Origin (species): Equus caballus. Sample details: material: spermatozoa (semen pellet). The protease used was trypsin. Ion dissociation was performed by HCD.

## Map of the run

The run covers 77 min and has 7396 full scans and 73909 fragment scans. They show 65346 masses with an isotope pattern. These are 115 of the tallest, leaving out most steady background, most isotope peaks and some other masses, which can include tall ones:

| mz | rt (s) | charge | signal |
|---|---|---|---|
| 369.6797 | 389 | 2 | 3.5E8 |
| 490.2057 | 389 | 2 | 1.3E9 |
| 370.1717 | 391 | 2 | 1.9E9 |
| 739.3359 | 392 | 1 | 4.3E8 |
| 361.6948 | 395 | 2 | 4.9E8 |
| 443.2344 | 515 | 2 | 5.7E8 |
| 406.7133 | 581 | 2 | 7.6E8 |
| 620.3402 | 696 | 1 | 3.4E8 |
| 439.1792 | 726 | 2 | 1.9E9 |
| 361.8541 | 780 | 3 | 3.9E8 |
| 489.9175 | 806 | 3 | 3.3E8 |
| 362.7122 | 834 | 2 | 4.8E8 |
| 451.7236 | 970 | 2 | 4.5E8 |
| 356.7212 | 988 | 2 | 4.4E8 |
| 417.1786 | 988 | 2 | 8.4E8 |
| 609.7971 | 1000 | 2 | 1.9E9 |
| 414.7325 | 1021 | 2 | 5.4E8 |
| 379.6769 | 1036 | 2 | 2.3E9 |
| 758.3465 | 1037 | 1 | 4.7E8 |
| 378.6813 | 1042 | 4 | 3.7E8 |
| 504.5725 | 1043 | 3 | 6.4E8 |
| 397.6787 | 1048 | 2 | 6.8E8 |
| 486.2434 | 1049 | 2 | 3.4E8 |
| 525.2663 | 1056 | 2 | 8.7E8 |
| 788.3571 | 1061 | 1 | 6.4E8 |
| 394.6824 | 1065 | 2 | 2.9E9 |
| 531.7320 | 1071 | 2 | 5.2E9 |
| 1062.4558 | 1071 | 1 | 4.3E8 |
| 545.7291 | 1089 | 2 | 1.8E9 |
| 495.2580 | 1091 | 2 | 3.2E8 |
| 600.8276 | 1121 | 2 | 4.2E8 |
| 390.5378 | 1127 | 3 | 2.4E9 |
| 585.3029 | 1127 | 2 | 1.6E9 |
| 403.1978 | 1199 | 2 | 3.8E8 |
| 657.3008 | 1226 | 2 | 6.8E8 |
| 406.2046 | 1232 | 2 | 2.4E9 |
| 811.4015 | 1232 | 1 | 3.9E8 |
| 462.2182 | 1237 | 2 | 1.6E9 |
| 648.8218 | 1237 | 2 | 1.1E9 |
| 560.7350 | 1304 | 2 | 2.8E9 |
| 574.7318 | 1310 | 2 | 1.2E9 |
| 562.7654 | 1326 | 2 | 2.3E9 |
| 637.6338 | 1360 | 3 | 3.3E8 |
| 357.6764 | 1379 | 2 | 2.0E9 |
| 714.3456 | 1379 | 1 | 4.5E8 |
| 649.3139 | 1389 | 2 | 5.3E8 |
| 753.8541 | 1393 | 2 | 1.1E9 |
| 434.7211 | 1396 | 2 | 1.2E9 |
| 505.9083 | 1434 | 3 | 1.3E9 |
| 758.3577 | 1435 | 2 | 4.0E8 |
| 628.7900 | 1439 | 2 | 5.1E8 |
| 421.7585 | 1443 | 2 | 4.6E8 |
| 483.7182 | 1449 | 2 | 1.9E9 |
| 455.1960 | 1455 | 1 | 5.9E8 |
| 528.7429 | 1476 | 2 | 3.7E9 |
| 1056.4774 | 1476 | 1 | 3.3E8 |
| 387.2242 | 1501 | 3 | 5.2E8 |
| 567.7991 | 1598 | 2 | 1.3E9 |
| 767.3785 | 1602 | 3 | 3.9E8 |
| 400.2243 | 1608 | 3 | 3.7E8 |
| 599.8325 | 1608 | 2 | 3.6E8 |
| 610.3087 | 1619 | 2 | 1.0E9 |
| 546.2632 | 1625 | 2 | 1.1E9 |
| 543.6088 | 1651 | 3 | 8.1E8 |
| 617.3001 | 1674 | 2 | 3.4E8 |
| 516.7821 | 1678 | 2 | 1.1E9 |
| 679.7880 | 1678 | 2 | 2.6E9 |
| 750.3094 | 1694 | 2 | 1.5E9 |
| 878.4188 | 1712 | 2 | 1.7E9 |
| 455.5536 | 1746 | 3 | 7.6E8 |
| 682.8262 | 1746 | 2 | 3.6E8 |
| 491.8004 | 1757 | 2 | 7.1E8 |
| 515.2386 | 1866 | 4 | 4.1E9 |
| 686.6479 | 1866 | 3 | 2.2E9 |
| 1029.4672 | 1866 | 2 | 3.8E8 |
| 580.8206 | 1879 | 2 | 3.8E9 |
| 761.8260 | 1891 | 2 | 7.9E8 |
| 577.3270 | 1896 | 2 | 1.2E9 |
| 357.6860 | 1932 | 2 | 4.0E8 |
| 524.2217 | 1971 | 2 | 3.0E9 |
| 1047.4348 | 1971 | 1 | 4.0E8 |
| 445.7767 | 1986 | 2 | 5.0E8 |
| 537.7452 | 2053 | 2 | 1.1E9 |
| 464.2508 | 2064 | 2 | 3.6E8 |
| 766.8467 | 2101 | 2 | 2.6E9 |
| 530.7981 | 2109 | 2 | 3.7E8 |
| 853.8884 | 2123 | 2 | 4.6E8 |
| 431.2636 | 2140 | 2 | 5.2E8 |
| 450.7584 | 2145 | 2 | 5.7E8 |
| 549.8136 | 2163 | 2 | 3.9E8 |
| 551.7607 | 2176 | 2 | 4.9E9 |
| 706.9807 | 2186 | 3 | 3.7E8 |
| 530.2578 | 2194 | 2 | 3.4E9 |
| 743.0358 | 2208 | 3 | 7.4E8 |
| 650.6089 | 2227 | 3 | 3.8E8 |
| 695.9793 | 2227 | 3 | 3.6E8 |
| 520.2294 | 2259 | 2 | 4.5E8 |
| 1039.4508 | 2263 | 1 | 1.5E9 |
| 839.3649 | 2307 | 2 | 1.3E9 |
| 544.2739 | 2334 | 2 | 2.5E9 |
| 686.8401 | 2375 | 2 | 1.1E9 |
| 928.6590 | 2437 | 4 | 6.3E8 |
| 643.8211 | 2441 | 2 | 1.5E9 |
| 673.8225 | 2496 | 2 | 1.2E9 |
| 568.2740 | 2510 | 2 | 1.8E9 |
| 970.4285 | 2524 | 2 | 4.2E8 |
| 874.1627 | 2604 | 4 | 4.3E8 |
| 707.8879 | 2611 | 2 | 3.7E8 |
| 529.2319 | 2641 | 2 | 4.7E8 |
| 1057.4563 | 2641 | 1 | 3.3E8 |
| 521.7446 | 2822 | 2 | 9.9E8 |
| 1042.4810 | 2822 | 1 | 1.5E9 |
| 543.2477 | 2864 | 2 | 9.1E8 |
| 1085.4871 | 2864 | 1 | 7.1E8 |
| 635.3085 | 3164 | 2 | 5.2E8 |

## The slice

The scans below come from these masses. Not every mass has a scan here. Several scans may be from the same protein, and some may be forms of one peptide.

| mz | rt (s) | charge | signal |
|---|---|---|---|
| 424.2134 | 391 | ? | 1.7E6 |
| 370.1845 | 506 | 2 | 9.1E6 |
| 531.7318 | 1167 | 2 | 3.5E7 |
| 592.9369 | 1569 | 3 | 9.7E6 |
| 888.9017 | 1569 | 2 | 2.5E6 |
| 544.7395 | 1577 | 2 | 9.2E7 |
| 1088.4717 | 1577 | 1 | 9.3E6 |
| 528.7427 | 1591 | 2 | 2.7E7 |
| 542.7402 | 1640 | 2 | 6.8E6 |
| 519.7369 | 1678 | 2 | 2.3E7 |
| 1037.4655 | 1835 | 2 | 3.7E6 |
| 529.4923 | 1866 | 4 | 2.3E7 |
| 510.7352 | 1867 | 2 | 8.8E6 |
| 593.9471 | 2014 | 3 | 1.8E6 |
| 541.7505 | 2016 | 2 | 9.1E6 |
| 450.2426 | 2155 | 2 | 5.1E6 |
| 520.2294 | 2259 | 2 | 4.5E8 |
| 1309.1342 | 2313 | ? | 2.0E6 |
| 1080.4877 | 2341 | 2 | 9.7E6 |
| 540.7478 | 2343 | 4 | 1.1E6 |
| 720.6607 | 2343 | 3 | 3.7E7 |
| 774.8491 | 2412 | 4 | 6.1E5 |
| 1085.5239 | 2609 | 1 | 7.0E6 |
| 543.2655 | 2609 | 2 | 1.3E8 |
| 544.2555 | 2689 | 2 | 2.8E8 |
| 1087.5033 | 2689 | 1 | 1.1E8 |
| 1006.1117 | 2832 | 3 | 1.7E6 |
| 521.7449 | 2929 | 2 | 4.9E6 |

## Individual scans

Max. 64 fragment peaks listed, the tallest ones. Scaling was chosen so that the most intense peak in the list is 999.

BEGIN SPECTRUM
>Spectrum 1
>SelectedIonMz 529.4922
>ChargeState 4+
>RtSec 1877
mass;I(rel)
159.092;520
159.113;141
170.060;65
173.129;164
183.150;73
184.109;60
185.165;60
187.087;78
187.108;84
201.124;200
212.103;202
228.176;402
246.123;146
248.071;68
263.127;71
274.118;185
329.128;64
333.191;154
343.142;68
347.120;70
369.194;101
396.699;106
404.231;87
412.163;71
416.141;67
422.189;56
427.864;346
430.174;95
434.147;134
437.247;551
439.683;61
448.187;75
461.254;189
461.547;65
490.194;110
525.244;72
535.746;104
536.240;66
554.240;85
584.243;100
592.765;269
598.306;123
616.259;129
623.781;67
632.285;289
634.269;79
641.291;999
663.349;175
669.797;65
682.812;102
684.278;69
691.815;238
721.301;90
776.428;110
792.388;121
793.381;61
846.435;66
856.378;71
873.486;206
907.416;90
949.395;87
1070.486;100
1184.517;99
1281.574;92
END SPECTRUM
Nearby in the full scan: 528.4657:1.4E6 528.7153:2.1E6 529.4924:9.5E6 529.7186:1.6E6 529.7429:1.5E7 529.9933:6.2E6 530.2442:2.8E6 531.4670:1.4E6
Possible peptides:
#1 ISWC(cam)SVTPNYDH(cam)HGAWK	0.70
From: Seminal plasma protein HSP-1 (P81121), if the peptide is right
Peak identities: y2+ (333.191), y3+ (404.231), y4+ (461.254), y5+ (598.306), y6+ (792.388), y6++ (396.699), y7+ (907.416), y8+ (1070.486), y8++ (535.746), y9+ (1184.517), y9++ (592.765), y10+ (1281.574), y10++ (641.291), y10+++ (427.864), y11++ (691.815), y11+++ (461.547), b2+ (201.124), b5+ (634.269), b14++ (856.378), y9-NH3++ (584.243), y10-H2O++ (632.285), y11-H2O++ (682.812), y15-NH3++ (949.395), b3-H2O+ (369.194), b5-H2O+ (616.259), a2+ (173.129), p-NH3++++ (525.244), internal-SV-CO (159.113), internal-PN-CO (184.109), internal-SV (187.108), internal-PN (212.103), internal-SW-CO (246.123), internal-C(cam)S (248.071), internal-SW (274.118), internal-WC(cam) (347.120), internal-SWC(cam)-H2O (416.141), internal-SWC(cam) (434.147), internal-C(cam)SVT (448.187), internal-PNYD (490.194), internal-PNYDH(cam) (684.278), imm W (159.092)

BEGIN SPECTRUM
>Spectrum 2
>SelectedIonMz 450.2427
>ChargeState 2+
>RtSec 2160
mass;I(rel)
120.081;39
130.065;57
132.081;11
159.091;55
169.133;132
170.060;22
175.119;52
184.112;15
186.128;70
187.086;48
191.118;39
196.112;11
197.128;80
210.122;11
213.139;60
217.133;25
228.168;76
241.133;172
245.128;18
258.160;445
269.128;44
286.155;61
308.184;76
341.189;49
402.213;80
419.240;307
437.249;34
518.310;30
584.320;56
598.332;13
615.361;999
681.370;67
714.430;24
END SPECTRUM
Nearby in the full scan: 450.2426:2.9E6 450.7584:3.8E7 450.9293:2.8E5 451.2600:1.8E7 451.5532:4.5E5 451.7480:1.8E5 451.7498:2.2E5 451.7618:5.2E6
Possible peptides:
#1 AFPFVYR	0.75
From: Seminal plasma protein HSP-1 (P81121), if the peptide is right
Peak identities: y1+ (175.119), y3+ (437.249), y4+ (584.320), y5+ (681.370), y5++ (341.189), y3-H2O+ (419.240), a2+ (191.118), imm F (120.081)

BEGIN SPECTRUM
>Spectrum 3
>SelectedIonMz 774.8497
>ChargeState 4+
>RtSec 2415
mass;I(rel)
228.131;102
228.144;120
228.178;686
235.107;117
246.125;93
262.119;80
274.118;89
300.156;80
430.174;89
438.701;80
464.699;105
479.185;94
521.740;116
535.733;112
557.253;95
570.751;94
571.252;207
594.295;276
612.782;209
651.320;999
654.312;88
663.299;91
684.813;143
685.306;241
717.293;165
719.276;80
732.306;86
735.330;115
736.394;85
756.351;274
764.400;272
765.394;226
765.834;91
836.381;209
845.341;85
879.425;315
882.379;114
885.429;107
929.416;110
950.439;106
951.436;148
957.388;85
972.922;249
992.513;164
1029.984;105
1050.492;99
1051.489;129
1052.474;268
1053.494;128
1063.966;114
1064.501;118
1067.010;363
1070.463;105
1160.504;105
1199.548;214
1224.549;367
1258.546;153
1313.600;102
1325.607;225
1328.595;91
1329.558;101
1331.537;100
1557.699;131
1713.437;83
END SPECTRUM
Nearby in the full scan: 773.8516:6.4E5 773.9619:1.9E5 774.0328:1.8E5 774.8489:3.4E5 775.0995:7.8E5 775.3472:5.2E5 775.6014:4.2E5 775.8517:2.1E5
Possible peptides:
#1 C(cam)TTDGSLFRISWC(cam)SVTPNYDHHGAWK via the M+1 peak	0.85
From: Seminal plasma protein HSP-1 (P81121)
Peak identities: y10+ (1224.549), y10++ (612.782), y11+ (1325.607), y11++ (663.299), y13++ (756.351), y15++ (929.416), y16++ (972.922), b8+ (882.379), b14++ (836.381), y11-H2O++ (654.312), b7-H2O+ (717.293)

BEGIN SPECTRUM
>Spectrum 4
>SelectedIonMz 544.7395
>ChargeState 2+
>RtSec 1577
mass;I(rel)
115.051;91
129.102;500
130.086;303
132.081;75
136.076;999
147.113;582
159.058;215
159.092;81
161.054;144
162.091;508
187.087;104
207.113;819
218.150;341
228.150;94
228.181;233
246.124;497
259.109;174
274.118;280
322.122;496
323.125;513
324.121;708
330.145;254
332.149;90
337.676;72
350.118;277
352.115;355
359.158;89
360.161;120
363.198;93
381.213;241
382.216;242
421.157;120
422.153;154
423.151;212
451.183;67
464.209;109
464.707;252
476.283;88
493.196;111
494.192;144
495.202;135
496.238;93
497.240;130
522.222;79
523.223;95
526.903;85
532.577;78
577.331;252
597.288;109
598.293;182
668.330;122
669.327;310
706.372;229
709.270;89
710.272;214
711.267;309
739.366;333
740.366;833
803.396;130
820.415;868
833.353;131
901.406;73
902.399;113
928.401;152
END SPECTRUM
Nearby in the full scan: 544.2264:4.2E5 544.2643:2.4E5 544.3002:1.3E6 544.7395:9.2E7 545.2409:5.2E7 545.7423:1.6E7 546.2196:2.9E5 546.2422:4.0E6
Possible peptides:
#1 (+26)-YC(cam)AATDYAK	0.90
From: Seminal plasma protein HSP-1 (P81121)
Peak identities: y1+ (147.113), y2+ (218.150), y3+ (381.213), y4+ (496.238), y5+ (597.288), y6+ (668.330), y7+ (739.366), b2+ (350.118), b3+ (421.157), y1-H2O+ (129.102), y1-NH3+ (130.086), a1+ (162.091), a2+ (322.122), internal-AATD (359.158), internal-ATDY (451.183), imm Y (136.076)

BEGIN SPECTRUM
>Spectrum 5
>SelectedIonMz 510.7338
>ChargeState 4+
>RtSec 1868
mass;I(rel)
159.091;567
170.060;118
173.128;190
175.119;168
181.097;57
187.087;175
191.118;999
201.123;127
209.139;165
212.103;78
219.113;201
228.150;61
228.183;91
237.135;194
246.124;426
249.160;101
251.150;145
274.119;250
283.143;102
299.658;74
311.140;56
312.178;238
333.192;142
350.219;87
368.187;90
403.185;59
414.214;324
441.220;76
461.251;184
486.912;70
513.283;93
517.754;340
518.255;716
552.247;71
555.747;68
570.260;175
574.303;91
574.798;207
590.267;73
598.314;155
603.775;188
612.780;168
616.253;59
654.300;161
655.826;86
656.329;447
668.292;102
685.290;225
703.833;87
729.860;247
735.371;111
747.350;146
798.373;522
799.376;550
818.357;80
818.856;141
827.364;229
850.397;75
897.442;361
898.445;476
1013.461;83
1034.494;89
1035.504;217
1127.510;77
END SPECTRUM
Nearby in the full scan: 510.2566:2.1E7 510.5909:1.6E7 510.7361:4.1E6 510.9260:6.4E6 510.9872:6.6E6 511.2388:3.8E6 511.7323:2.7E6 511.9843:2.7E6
Possible peptides:
#1 ISWC(cam)SVT(-h2o)PNYDHHGAWK	0.85
From: Seminal plasma protein HSP-1 (P81121)
Peak identities: y2+ (333.192), y4+ (461.251), y5+ (598.314), y5++ (299.658), y6+ (735.371), y6++ (368.187), y7+ (850.397), y8+ (1013.461), y9+ (1127.510), y10++ (612.780), y11++ (654.300), y12++ (703.833), y13++ (747.350), y14++ (827.364), b2+ (201.123), b14++ (818.856), y9-NH3++ (555.747), y10-H2O++ (603.775), y14-H2O++ (818.357), b5-H2O+ (616.253), a2+ (173.128), internal-HHGA (403.185), imm W (159.091)

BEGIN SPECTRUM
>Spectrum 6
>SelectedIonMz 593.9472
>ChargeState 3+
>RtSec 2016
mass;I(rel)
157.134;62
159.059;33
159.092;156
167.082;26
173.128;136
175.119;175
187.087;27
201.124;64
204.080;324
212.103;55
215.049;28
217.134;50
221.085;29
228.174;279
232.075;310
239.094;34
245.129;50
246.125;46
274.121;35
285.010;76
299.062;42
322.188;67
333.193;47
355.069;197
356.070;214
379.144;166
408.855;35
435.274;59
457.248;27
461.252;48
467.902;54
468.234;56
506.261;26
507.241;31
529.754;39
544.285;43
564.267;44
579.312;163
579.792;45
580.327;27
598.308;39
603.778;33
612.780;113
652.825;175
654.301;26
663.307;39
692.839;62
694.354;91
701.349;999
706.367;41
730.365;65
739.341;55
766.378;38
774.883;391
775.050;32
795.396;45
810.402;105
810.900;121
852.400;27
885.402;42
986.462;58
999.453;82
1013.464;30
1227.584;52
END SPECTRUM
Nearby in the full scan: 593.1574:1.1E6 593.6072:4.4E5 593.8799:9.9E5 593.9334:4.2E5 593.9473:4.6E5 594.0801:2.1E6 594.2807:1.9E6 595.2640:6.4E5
Possible peptides:
#1 C(cam)AFPFVYRGQTYDR	0.99
From: Seminal plasma protein HSP-1 (P81121)
Peak identities: y1+ (175.119), y6+ (739.341), y8++ (529.754), y10++ (652.825), y11++ (701.349), y11+++ (467.902), y12++ (774.883), y13++ (810.402), b2+ (232.075), b3+ (379.144), b7+ (885.402), y11-NH3++ (692.839), y12-NH3++ (766.378), a2+ (204.080), internal-FP-CO (217.134), internal-FP (245.129), y11+++ iso1 (468.234), y13++ iso1 (810.900)

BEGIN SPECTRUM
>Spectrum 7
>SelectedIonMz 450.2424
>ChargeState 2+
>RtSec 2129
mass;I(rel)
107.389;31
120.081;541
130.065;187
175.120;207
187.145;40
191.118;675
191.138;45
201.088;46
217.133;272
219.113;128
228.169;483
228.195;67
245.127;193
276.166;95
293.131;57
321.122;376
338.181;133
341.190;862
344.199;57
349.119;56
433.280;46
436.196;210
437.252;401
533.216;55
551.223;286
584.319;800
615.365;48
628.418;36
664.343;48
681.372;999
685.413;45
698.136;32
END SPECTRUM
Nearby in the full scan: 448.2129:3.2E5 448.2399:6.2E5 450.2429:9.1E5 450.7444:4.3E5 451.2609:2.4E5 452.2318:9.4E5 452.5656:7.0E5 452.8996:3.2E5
Possible peptides:
#1 AFPFVYR	0.99
From: Seminal plasma protein HSP-1 (P81121)
Peak identities: y1+ (175.120), y2+ (338.181), y3+ (437.252), y4+ (584.319), y5+ (681.372), y5++ (341.190), b2+ (219.113), y5-NH3+ (664.343), a2+ (191.118), internal-FP-CO (217.133), internal-FP (245.127), internal-PFV (344.199), imm F (120.081)

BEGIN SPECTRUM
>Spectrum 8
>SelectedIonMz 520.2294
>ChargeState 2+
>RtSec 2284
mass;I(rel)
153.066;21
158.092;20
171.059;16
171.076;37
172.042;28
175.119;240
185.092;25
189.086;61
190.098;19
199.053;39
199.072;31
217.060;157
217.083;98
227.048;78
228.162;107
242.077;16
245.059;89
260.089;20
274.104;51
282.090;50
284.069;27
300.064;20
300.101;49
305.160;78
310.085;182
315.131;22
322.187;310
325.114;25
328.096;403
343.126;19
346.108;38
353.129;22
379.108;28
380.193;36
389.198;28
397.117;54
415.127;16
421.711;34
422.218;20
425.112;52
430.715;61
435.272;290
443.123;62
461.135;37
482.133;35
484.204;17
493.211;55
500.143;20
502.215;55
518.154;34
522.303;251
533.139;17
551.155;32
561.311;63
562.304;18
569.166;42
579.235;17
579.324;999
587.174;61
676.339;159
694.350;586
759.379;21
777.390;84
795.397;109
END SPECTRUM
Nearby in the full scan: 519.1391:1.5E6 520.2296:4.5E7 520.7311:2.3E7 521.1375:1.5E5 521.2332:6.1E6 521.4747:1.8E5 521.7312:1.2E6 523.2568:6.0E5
Possible peptides:
#1 C(pyrocam)TTDGSLFR	0.75
From: Seminal plasma protein HSP-1 (P81121), if the peptide is right
Peak identities: y1+ (175.119), y2+ (322.187), y3+ (435.272), y4+ (522.303), y5+ (579.324), y6+ (694.350), y7+ (795.397), b2+ (245.059), b3+ (346.108), b4+ (461.135), b5+ (518.154), y1-NH3+ (158.092), y2-NH3+ (305.160), y5-H2O+ (561.311), y5-NH3+ (562.304), y6-H2O+ (676.339), y7-H2O+ (777.390), y7-H2O++ (389.198), b2-H2O+ (227.048), b3-H2O+ (328.096), b4-H2O+ (443.123), b5-H2O+ (500.143), b6-H2O+ (587.174), internal-TD-CO (189.086), internal-TD-H2O (199.072), internal-TD (217.083), internal-DGS-H2O (242.077), internal-DGS (260.089), internal-TDG (274.104)

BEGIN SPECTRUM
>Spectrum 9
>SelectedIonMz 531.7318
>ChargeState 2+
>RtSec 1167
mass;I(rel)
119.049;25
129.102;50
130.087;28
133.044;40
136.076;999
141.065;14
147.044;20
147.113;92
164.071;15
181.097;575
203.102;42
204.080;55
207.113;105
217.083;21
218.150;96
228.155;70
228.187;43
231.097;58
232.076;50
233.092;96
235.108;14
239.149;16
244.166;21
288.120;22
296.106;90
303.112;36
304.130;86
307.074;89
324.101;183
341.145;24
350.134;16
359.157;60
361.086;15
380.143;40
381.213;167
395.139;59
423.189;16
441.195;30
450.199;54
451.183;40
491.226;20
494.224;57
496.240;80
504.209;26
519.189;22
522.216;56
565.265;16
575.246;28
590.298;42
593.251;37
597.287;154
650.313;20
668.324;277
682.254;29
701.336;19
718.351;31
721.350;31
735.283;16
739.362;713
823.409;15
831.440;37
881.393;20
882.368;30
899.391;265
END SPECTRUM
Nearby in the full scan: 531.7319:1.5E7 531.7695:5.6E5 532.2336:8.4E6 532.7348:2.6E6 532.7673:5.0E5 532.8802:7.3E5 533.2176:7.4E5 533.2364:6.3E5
Against scan 4, this peptide measures about 26.02 Da lighter. Shared peaks include that scan's y1+, y2+, y3+, y4+, y5+, y6+ and y7+. Moved by the same mass: that scan's b2+ to 324.101, b3+ to 395.139.
Possible peptides:
#1 YC(cam)AATDYAK	0.99
From: Seminal plasma protein HSP-1 (P81121)
Peak identities: y1+ (147.113), y2+ (218.150), y3+ (381.213), y4+ (496.240), y5+ (597.287), y6+ (668.324), y7+ (739.362), y8+ (899.391), y8++ (450.199), b2+ (324.101), b3+ (395.139), b6+ (682.254), y1-H2O+ (129.102), y1-NH3+ (130.087), y6-H2O+ (650.313), y7-H2O+ (721.350), y8-NH3+ (882.368), y8-H2O++ (441.195), a2+ (296.106), internal-C(cam)A-CO (204.080), internal-YA-CO (207.113), internal-TD (217.083), internal-C(cam)A (232.076), internal-YA (235.108), internal-ATD (288.120), internal-C(cam)AA (303.112), internal-DYA (350.134), internal-AATD (359.157), internal-TDY (380.143), internal-ATDY (451.183), imm C(cam) (133.044), imm Y (136.076)
Probably mixed in: TEIQVSC(cam)PK [z=2] - b2+ (231.097), y2+ (244.166), y4+ (491.226), y5+ (590.298), y6+ (718.351), y7+ (831.440)

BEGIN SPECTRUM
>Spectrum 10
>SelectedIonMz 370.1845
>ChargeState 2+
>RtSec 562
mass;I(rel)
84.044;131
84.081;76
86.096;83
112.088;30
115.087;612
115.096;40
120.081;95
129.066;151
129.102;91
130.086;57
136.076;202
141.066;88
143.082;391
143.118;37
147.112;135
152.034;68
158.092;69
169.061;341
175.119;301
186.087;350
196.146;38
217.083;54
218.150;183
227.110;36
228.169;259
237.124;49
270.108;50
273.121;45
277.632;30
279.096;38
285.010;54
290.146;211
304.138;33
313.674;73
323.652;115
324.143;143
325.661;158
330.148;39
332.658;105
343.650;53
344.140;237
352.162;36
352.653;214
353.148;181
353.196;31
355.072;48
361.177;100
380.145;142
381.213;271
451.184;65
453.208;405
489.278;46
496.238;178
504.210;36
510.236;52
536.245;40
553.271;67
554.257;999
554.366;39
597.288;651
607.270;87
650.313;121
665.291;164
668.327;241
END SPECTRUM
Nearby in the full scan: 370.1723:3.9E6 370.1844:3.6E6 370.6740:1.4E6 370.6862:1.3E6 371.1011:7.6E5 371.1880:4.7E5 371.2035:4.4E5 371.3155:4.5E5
Against scan 9, the neutral mass is about 323.09 Da lighter. The peaks in common include scan 9's y1+, y2+, y3+, y4+, y5+ and y6+.
Possible peptides:
#1 AATDYAK	0.99
From: Seminal plasma protein HSP-1 (P81121)
Peak identities: y1+ (147.112), y2+ (218.150), y3+ (381.213), y4+ (496.238), y5+ (597.288), y6+ (668.327), b2+ (143.082), y1-H2O+ (129.102), y1-NH3+ (130.086), y5-H2O++ (290.146), y6-H2O+ (650.313), y6-H2O++ (325.661), b5-H2O+ (504.210), a2+ (115.087), p-H2O++ (361.177), internal-TDY (380.145), internal-ATDY (451.184), imm K-NH3 (84.081), imm Y (136.076)

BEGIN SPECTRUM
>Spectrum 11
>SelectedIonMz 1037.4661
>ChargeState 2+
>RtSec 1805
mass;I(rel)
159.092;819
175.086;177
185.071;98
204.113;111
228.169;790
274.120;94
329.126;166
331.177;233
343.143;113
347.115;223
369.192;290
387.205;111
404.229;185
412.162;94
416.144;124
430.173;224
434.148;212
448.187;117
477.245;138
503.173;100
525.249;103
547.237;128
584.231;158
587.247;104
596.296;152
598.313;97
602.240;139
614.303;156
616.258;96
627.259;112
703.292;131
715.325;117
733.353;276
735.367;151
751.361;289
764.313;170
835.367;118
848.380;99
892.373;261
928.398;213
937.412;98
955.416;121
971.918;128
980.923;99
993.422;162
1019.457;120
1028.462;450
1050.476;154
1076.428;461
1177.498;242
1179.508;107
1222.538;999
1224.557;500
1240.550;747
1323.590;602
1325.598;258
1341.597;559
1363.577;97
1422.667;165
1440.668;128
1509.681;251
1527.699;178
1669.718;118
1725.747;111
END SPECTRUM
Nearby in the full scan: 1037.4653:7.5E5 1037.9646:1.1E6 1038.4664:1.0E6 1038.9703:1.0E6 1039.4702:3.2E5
Possible peptides:
#1 ISWC(cam)SVTPNYDHHGAW(ox)K	0.75
From: Seminal plasma protein HSP-1 (P81121), if the peptide is right
Peak identities: y4+ (477.245), y5+ (614.303), y6+ (751.361), y10+ (1240.550), y11+ (1341.597), y12+ (1440.668), y13+ (1527.699), y15++ (937.412), y16++ (980.923), b3+ (387.205), b4+ (547.237), b15+ (1725.747), y2-H2O+ (331.177), y7-H2O+ (848.380), y10-H2O+ (1222.538), y12-H2O+ (1422.667), y13-H2O+ (1509.681), y14-H2O+ (1669.718), y14-H2O++ (835.367), y15-H2O++ (928.398), y16-H2O++ (971.918), b3-H2O+ (369.192), b5-H2O+ (616.258), b6-H2O+ (715.325), b16-H2O++ (955.416), p-H2O++ (1028.462), internal-SW (274.120), internal-WC(cam) (347.115), internal-SWC(cam) (434.148), internal-C(cam)SVT (448.187), internal-PNYDHH (764.313), imm W (159.092)

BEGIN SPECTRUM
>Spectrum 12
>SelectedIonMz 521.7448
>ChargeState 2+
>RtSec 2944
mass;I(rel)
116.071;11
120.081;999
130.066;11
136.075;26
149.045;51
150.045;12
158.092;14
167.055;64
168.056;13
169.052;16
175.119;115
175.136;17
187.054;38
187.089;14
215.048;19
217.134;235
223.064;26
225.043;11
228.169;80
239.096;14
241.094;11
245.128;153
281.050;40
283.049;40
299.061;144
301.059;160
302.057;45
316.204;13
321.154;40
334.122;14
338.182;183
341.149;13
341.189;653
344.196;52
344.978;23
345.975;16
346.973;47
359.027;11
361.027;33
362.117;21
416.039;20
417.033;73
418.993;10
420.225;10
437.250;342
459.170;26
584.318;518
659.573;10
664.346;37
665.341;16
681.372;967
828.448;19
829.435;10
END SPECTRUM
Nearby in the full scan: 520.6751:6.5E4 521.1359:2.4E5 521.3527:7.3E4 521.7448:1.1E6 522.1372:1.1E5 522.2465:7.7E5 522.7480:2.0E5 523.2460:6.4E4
Against scan 7, this peptide measures about 143.00 Da heavier. Shared peaks include that scan's y1+, y2+, y3+, y4+, y5+ and y5++. Shifted by that mass: scan 7's b2+ to 362.117 (b3+ here).
Possible peptides:
#1 C(pyrocam)AFPFVYR	0.75
From: Seminal plasma protein HSP-1 (P81121), if the peptide is right
Peak identities: y1+ (175.119), y2+ (338.182), y3+ (437.250), y4+ (584.318), y5+ (681.372), y5++ (341.189), b2+ (215.048), b3+ (362.117), b4+ (459.170), y1-NH3+ (158.092), y2-NH3+ (321.154), y3-NH3+ (420.225), y5-NH3+ (664.346), a2+ (187.054), a3+ (334.122), internal-FP-CO (217.134), internal-FP (245.128), internal-PFV (344.196), imm F (120.081), imm Y (136.075)

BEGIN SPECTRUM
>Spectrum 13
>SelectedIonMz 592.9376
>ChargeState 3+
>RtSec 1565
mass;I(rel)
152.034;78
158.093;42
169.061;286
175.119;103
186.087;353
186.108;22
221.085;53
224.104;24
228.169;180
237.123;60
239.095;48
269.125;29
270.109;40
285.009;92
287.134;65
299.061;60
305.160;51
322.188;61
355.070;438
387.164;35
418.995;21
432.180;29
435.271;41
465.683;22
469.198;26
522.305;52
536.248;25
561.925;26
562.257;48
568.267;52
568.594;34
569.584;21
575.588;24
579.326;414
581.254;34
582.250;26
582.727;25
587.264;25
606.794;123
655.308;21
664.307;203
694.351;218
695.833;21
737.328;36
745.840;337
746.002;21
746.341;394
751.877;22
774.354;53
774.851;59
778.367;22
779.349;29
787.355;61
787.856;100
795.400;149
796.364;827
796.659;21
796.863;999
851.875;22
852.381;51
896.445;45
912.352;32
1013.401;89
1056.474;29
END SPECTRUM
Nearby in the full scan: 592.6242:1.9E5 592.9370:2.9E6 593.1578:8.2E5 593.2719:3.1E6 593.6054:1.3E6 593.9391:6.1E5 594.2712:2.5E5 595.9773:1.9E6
Possible peptides:
#1 GQTYDRC(cam)TTDGSLFR	0.99
From: Seminal plasma protein HSP-1 (P81121)
Peak identities: y1+ (175.119), y2+ (322.188), y3+ (435.271), y4+ (522.305), y5+ (579.326), y6+ (694.351), y7+ (795.400), y8+ (896.445), y9+ (1056.474), y10++ (606.794), y11++ (664.307), y12++ (745.840), y13++ (796.364), b2+ (186.087), b3+ (287.134), y2-NH3+ (305.160), y7-NH3+ (778.367), y11-H2O++ (655.308), y12-NH3++ (737.328), y13-H2O++ (787.355), y13-NH3++ (787.856), y14-NH3++ (851.875), b2-NH3+ (169.061), b3-H2O+ (269.125), b3-NH3+ (270.109), a2+ (158.093), p-NH3+++ (587.264), internal-TYDR (536.248), y12++ iso1 (746.341), y13++ iso1 (796.863)

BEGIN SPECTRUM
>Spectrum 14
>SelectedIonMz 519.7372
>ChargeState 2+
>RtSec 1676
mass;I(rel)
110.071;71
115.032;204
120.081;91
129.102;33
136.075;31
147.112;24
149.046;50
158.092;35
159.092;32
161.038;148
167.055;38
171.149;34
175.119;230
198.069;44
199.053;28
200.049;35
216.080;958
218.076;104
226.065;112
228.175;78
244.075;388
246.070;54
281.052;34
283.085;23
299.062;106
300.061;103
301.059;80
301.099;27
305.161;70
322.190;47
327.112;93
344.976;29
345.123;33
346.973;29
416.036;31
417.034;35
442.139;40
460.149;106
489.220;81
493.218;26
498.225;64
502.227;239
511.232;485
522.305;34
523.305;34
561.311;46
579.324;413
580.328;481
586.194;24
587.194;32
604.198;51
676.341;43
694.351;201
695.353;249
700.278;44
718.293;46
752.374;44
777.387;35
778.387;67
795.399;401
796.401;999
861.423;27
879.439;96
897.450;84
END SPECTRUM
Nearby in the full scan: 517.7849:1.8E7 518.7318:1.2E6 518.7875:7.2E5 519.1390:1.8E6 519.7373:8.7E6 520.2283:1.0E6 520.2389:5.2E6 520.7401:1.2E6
Relative to scan 13, this peptide measures about 738.33 Da lighter. Shared peaks include that scan's y1+, y2+, y4+, y5+, y6+ and y7+.
Possible peptides:
#1 C(cam)T(-h2o)TDGSLFR	0.90
From: Seminal plasma protein HSP-1 (P81121)
Peak identities: y1+ (175.119), y2+ (322.190), y4+ (522.305), y5+ (579.324), y6+ (694.351), y7+ (795.399), b2+ (244.075), b3+ (345.123), b4+ (460.149), b6+ (604.198), y1-NH3+ (158.092), y2-NH3+ (305.161), y5-H2O+ (561.311), y6-H2O+ (676.341), y7-H2O+ (777.387), b2-H2O+ (226.065), b3-H2O+ (327.112), b4-H2O+ (442.139), b6-H2O+ (586.194), a2+ (216.080), imm F (120.081)

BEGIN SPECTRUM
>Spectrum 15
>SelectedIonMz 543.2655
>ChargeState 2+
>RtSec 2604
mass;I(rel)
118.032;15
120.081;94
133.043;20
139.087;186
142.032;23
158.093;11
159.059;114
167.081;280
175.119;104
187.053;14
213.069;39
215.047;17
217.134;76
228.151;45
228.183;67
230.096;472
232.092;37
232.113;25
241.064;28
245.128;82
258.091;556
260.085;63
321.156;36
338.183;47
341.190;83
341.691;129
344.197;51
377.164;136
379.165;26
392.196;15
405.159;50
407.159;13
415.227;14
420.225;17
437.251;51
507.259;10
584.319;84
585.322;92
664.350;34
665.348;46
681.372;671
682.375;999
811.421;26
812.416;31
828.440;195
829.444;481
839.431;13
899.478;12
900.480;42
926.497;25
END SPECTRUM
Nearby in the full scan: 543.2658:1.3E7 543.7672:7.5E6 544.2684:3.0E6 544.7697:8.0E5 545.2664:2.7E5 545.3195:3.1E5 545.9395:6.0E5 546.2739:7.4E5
Compared with scan 7, the neutral mass is about 186.05 Da heavier. The peaks in common include scan 7's y1+, y2+, y3+, y4+, y5+ and y5++. Shifted by that mass: scan 7's b2+ to 405.159 (b3+ here).
Possible peptides:
#1 (+26)-C(cam)AFPFVYR	0.90
From: Seminal plasma protein HSP-1 (P81121)
Peak identities: y1+ (175.119), y2+ (338.183), y3+ (437.251), y4+ (584.319), y5+ (681.372), y5++ (341.190), y6+ (828.440), y7+ (899.478), b1+ (187.053), b2+ (258.091), b3+ (405.159), y1-NH3+ (158.093), y2-NH3+ (321.156), y3-NH3+ (420.225), y5-NH3+ (664.350), y6-NH3+ (811.421), a1+ (159.059), a2+ (230.096), a3+ (377.164), internal-FP-CO (217.134), internal-FP (245.128), internal-PFV (344.197), internal-FPF (392.196), internal-PFVY (507.259), imm F (120.081), imm C(cam) (133.043)

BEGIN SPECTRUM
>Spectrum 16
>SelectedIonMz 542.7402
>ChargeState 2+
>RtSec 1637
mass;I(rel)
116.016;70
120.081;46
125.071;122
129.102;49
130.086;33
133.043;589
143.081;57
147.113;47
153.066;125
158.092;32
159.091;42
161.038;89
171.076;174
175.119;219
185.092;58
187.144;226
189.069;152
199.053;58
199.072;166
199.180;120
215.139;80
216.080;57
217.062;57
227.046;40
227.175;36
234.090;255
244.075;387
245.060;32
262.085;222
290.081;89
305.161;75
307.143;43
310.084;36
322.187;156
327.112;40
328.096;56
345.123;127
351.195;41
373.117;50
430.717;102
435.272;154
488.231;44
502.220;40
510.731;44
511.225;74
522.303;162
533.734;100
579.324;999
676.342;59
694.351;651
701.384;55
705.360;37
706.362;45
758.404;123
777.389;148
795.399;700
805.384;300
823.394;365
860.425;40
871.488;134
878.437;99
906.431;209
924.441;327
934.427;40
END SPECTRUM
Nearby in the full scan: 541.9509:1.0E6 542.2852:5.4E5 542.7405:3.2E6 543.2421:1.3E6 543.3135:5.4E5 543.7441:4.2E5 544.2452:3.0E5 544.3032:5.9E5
Compared with scan 14, the neutral mass is about 46.01 Da heavier. Recurring here: scan 14's y1+, y2+, y4+, y5+ and y6+.
Possible peptides:
#1 C(cam)TT(fo)DGSLFR	0.90
From: Seminal plasma protein HSP-1 (P81121)
Peak identities: y1+ (175.119), y2+ (322.187), y3+ (435.272), y4+ (522.303), y5+ (579.324), y6+ (694.351), y7+ (823.394), y8+ (924.441), b2+ (262.085), y1-NH3+ (158.092), y2-NH3+ (305.161), y6-H2O+ (676.342), y7-H2O+ (805.384), y8-H2O+ (906.431), b2-H2O+ (244.075), b3-H2O+ (373.117), a1+ (133.043), a2+ (234.090), p-H2O++ (533.734), imm F (120.081)

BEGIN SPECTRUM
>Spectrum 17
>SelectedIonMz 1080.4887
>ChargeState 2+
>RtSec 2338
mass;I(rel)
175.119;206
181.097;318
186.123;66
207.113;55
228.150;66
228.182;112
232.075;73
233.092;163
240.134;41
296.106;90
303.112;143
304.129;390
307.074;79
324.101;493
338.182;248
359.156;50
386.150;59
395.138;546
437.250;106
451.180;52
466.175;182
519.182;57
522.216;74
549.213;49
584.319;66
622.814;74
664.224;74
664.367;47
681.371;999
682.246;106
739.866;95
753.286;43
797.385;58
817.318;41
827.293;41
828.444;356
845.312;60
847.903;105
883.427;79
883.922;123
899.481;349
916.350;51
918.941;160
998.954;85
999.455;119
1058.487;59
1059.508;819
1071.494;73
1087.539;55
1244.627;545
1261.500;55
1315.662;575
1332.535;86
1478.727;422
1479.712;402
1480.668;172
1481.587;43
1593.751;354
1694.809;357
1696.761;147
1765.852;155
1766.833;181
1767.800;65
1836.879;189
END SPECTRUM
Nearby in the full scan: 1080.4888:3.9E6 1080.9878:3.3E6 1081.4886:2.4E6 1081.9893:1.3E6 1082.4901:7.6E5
Compared with scan 9, the neutral mass is about 1097.51 Da heavier. The peaks in common include that scan's b2+, b3+ and b6+. Moved by the same mass: that scan's y1+ to 1244.627 (y9+ here), y2+ to 1315.662 (y10+ here), y3+ to 1478.727 (y11+ here), y4+ to 1593.751 (y12+ here), y5+ to 1694.809 (y13+ here).
Possible peptides:
#1 YC(cam)AATDYAK(cam)C(cam)AFPFVYR	0.90
From: Seminal plasma protein HSP-1 (P81121)
Peak identities: y1+ (175.119), y2+ (338.182), y3+ (437.250), y4+ (584.319), y5+ (681.371), y6+ (828.444), y7+ (899.481), y8+ (1059.508), y9+ (1244.627), y9++ (622.814), y10+ (1315.662), y11+ (1478.727), y11++ (739.866), y12+ (1593.751), y12++ (797.385), y13+ (1694.809), y13++ (847.903), y14+ (1765.852), y14++ (883.427), y15+ (1836.879), y15++ (918.941), y16++ (998.954), b2+ (324.101), b3+ (395.138), b4+ (466.175), b6+ (682.246), b7+ (845.312), b8+ (916.350), b10+ (1261.500), b11+ (1332.535), b5-H2O+ (549.213), a2+ (296.106), a7+ (817.318), internal-C(cam)A (232.075), internal-C(cam)AA (303.112), internal-AATD (359.156), internal-ATDY (451.180), y14++ iso1 (883.922), y16++ iso1 (999.455)

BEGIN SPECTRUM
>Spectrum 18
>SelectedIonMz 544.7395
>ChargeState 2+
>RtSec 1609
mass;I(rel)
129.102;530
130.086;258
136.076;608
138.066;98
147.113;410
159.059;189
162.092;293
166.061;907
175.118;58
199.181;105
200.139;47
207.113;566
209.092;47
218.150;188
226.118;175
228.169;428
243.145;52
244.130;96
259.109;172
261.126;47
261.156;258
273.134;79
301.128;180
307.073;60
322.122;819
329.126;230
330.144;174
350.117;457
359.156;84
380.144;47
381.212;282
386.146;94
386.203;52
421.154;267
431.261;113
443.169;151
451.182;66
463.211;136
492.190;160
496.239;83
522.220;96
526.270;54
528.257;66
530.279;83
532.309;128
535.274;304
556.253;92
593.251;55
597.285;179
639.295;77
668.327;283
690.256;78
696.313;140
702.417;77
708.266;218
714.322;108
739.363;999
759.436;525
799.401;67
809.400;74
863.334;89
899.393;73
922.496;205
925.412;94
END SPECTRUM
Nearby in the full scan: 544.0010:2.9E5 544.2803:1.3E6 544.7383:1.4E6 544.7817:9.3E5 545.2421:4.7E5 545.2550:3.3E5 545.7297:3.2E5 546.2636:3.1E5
The same precursor as scan 4. The peaks in common include scan 4's b3+, y1+, y2+, y3+, y4+, y5+, y6+ and y7+.
Possible peptides:
#1 (+26)-YC(cam)AATDYAK	0.90
From: Seminal plasma protein HSP-1 (P81121)
Peak identities: y1+ (147.113), y2+ (218.150), y3+ (381.212), y4+ (496.239), y5+ (597.285), y6+ (668.327), y7+ (739.363), y8+ (899.393), b2+ (350.117), b3+ (421.154), b4+ (492.190), b6+ (708.266), y1-H2O+ (129.102), y1-NH3+ (130.086), y2-H2O+ (200.139), b6-H2O+ (690.256), a1+ (162.092), a2+ (322.122), internal-AAT-H2O (226.118), internal-AAT (244.130), internal-AATD (359.156), internal-TDY (380.144), internal-ATDY (451.182), imm Y (136.076)

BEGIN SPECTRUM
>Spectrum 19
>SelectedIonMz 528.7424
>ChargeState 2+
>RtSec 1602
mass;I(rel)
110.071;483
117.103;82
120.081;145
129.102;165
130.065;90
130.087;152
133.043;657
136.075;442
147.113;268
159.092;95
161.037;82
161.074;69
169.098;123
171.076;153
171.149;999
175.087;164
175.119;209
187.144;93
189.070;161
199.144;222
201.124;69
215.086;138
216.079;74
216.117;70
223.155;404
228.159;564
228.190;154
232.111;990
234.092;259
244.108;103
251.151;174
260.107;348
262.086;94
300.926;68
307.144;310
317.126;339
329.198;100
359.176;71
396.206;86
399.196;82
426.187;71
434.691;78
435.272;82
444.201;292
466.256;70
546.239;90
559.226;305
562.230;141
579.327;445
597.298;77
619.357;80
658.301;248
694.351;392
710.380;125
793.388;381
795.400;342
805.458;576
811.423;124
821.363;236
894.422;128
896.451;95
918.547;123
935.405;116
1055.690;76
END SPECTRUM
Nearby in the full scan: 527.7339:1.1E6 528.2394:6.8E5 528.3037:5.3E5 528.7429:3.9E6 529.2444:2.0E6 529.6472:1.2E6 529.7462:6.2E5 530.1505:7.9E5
Against scan 14, the neutral mass is about 18.01 Da heavier. Recurring here: scan 14's y1+, y5+, y6+ and y7+. Shifted by that mass: scan 14's b2+ to 262.086.
Possible peptides:
#1 C(cam)TTDGSLFR	0.99
From: Seminal plasma protein HSP-1 (P81121)
Peak identities: y1+ (175.119), y3+ (435.272), y5+ (579.327), y6+ (694.351), y7+ (795.400), y8+ (896.451), b2+ (262.086), a1+ (133.043), a2+ (234.092), imm F (120.081)
Probably mixed in: VVC(cam)VGMNYVDHC(cam)K [z=3] - y1+ (147.113), b2+ (199.144), y2+ (307.144), b3+ (359.176), y3+ (444.201), y5+ (658.301), y6+ (821.363), y7+ (935.405)

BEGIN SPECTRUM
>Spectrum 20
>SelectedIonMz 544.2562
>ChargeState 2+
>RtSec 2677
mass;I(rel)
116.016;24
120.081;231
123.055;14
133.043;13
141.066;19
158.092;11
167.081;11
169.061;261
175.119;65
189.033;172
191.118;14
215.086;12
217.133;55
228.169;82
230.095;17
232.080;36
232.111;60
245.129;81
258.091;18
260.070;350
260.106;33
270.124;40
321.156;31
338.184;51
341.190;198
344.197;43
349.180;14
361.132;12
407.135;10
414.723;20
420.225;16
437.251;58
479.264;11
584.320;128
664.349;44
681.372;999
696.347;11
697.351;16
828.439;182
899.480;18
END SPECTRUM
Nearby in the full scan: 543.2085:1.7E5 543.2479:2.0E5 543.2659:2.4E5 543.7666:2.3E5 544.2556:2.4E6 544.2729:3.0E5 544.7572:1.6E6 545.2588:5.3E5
Relative to scan 15, the neutral mass is about 1.98 Da heavier. The peaks in common include scan 15's y1+, y2+, y3+, y4+, y5+, y5++, y6+ and y7+. Shifted by that mass: that scan's b1+ to 189.033, b2+ to 260.070, b3+ to 407.135.
Possible peptides:
#1 (fo)-C(cam)AFPFVYR	0.90
From: Seminal plasma protein HSP-1 (P81121)
Peak identities: y1+ (175.119), y2+ (338.184), y3+ (437.251), y4+ (584.320), y5+ (681.372), y5++ (341.190), y6+ (828.439), y6++ (414.723), y7+ (899.480), b1+ (189.033), b2+ (260.070), b3+ (407.135), y1-NH3+ (158.092), y2-NH3+ (321.156), y3-NH3+ (420.225), y5-NH3+ (664.349), internal-FP-CO (217.133), internal-FP (245.129), internal-PFV (344.197), imm F (120.081), imm C(cam) (133.043)

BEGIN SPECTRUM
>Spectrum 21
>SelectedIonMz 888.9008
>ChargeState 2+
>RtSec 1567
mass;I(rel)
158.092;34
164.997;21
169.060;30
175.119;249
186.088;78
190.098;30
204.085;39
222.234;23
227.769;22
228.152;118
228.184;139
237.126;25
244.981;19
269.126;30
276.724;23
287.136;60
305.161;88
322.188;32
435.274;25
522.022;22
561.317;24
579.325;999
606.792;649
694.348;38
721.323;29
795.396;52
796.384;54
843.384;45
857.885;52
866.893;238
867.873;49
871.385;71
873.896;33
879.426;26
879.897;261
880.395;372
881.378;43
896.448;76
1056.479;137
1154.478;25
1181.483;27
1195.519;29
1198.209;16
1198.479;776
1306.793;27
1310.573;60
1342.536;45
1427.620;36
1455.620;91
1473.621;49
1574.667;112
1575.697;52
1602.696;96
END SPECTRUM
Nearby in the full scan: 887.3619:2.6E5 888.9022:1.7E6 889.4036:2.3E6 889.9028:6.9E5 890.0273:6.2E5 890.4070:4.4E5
The same neutral mass as scan 13, at another charge and at about the same time. Shared peaks include that scan's y2+, y3+, y5+, y6+, y7+, y8+, y9+ and y10++.
Possible peptides:
#1 GQTYDRC(cam)TTDGSLFR	0.99
From: Seminal plasma protein HSP-1 (P81121)
Peak identities: y1+ (175.119), y2+ (322.188), y3+ (435.274), y5+ (579.325), y6+ (694.348), y7+ (795.396), y8+ (896.448), y9+ (1056.479), y10++ (606.792), b2+ (186.088), b3+ (287.136), b6+ (721.323), b10+ (1198.479), b12+ (1342.536), b13+ (1455.620), b14+ (1602.696), y2-NH3+ (305.161), y5-H2O+ (561.317), y8-NH3+ (879.426), y11-NH3+ (1310.573), b2-NH3+ (169.060), b3-H2O+ (269.126), a2+ (158.092), a13+ (1427.620), p-H2O++ (879.897), p-NH3++ (880.395)

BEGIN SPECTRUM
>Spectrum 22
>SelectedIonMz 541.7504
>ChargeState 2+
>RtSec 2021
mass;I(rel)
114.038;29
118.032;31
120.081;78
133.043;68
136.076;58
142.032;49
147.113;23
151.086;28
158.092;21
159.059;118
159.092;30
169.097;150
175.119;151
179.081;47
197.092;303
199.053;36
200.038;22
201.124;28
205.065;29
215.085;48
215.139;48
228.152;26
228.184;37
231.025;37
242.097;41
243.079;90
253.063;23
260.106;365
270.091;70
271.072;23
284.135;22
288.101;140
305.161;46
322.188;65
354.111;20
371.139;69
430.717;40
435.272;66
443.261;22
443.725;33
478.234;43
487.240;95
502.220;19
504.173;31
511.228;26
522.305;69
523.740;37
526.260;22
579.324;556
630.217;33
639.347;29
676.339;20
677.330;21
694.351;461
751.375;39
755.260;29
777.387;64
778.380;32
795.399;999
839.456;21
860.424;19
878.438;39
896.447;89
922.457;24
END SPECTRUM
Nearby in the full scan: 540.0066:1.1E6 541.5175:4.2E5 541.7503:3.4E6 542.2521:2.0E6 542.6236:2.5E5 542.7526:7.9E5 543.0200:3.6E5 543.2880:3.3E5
Relative to scan 19, this peptide measures about 26.02 Da heavier. The peaks in common include that scan's y1+, y3+, y5+, y6+, y7+ and y8+. Shifted by that mass: scan 19's b2+ to 288.101.
Possible peptides:
#1 (+26)-C(cam)TTDGSLFR	0.90
From: Seminal plasma protein HSP-1 (P81121)
Peak identities: y1+ (175.119), y2+ (322.188), y3+ (435.272), y4+ (522.305), y5+ (579.324), y6+ (694.351), y7+ (795.399), y8+ (896.447), b2+ (288.101), b4+ (504.173), y1-NH3+ (158.092), y2-NH3+ (305.161), y6-H2O+ (676.339), y6-NH3+ (677.330), y7-H2O+ (777.387), y7-NH3+ (778.380), y8-H2O+ (878.438), b2-H2O+ (270.091), b3-H2O+ (371.139), b6-H2O+ (630.217), a1+ (159.059), a2+ (260.106), internal-SL (201.124), imm F (120.081), imm C(cam) (133.043)

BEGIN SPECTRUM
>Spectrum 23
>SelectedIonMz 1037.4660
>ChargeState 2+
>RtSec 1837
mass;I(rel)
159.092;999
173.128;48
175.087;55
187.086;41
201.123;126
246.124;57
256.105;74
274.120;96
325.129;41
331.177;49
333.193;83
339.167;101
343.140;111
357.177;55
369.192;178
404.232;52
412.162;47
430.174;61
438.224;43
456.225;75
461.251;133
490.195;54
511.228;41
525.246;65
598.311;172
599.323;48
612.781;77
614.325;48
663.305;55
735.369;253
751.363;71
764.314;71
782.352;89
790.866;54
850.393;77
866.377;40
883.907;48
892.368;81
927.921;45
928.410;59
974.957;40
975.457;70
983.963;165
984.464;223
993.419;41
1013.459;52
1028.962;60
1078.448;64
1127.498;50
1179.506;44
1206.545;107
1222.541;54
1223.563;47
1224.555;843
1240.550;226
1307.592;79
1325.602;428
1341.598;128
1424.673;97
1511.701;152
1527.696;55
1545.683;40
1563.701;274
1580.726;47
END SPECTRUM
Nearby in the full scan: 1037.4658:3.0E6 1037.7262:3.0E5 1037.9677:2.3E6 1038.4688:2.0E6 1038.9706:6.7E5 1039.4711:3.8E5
Possible peptides: not identified

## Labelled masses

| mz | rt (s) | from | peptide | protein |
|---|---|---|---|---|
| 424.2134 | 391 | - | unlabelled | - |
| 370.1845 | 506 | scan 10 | AATDYAK | Seminal plasma protein HSP-1 (P81121) |
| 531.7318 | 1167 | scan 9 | YC(cam)AATDYAK | Seminal plasma protein HSP-1 (P81121) |
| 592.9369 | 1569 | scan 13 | GQTYDRC(cam)TTDGSLFR | Seminal plasma protein HSP-1 (P81121) |
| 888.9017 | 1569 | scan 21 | GQTYDRC(cam)TTDGSLFR | Seminal plasma protein HSP-1 (P81121) |
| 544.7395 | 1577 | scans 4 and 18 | (+26)-YC(cam)AATDYAK | Seminal plasma protein HSP-1 (P81121) |
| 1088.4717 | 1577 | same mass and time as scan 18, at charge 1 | (+26)-YC(cam)AATDYAK | Seminal plasma protein HSP-1 (P81121) |
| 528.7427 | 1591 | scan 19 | C(cam)TTDGSLFR | Seminal plasma protein HSP-1 (P81121) |
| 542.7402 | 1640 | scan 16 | C(cam)TT(fo)DGSLFR | Seminal plasma protein HSP-1 (P81121) |
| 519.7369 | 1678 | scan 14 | C(cam)T(-h2o)TDGSLFR | Seminal plasma protein HSP-1 (P81121) |
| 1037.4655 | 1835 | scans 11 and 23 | ISWC(cam)SVTPNYDHHGAW(ox)K (uncertain) | Seminal plasma protein HSP-1 (P81121), if the peptide is right |
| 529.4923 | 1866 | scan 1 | ISWC(cam)SVTPNYDH(cam)HGAWK (uncertain) | Seminal plasma protein HSP-1 (P81121), if the peptide is right |
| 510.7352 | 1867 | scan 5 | ISWC(cam)SVT(-h2o)PNYDHHGAWK | Seminal plasma protein HSP-1 (P81121) |
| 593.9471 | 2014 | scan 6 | C(cam)AFPFVYRGQTYDR | Seminal plasma protein HSP-1 (P81121) |
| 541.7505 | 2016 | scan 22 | (+26)-C(cam)TTDGSLFR | Seminal plasma protein HSP-1 (P81121) |
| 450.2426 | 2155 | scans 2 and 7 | AFPFVYR | Seminal plasma protein HSP-1 (P81121) |
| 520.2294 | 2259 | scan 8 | C(pyrocam)TTDGSLFR (uncertain) | Seminal plasma protein HSP-1 (P81121), if the peptide is right |
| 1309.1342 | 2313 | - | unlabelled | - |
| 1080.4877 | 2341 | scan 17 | YC(cam)AATDYAK(cam)C(cam)AFPFVYR | Seminal plasma protein HSP-1 (P81121) |
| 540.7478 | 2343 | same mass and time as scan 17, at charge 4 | YC(cam)AATDYAK(cam)C(cam)AFPFVYR | Seminal plasma protein HSP-1 (P81121) |
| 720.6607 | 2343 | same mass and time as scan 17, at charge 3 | YC(cam)AATDYAK(cam)C(cam)AFPFVYR | Seminal plasma protein HSP-1 (P81121) |
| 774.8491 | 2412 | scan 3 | C(cam)TTDGSLFRISWC(cam)SVTPNYDHHGAWK via the M+1 peak | Seminal plasma protein HSP-1 (P81121) |
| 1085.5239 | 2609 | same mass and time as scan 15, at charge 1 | (+26)-C(cam)AFPFVYR | Seminal plasma protein HSP-1 (P81121) |
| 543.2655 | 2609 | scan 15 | (+26)-C(cam)AFPFVYR | Seminal plasma protein HSP-1 (P81121) |
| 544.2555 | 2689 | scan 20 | (fo)-C(cam)AFPFVYR | Seminal plasma protein HSP-1 (P81121) |
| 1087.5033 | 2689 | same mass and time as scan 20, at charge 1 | (fo)-C(cam)AFPFVYR | Seminal plasma protein HSP-1 (P81121) |
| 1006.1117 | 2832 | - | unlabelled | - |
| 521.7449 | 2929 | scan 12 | C(pyrocam)AFPFVYR (uncertain) | Seminal plasma protein HSP-1 (P81121), if the peptide is right |

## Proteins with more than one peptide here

- Scans 3, 4, 5, 6, 7, 9, 10, 13, 14, 15, 16, 17, 18, 19, 20, 21 and 22: 10 peptides of Seminal plasma protein HSP-1 (P81121). These scans cover residues 70-118 of its 120 residues. Scans 1, 2, 8, 11 and 12 may belong here too.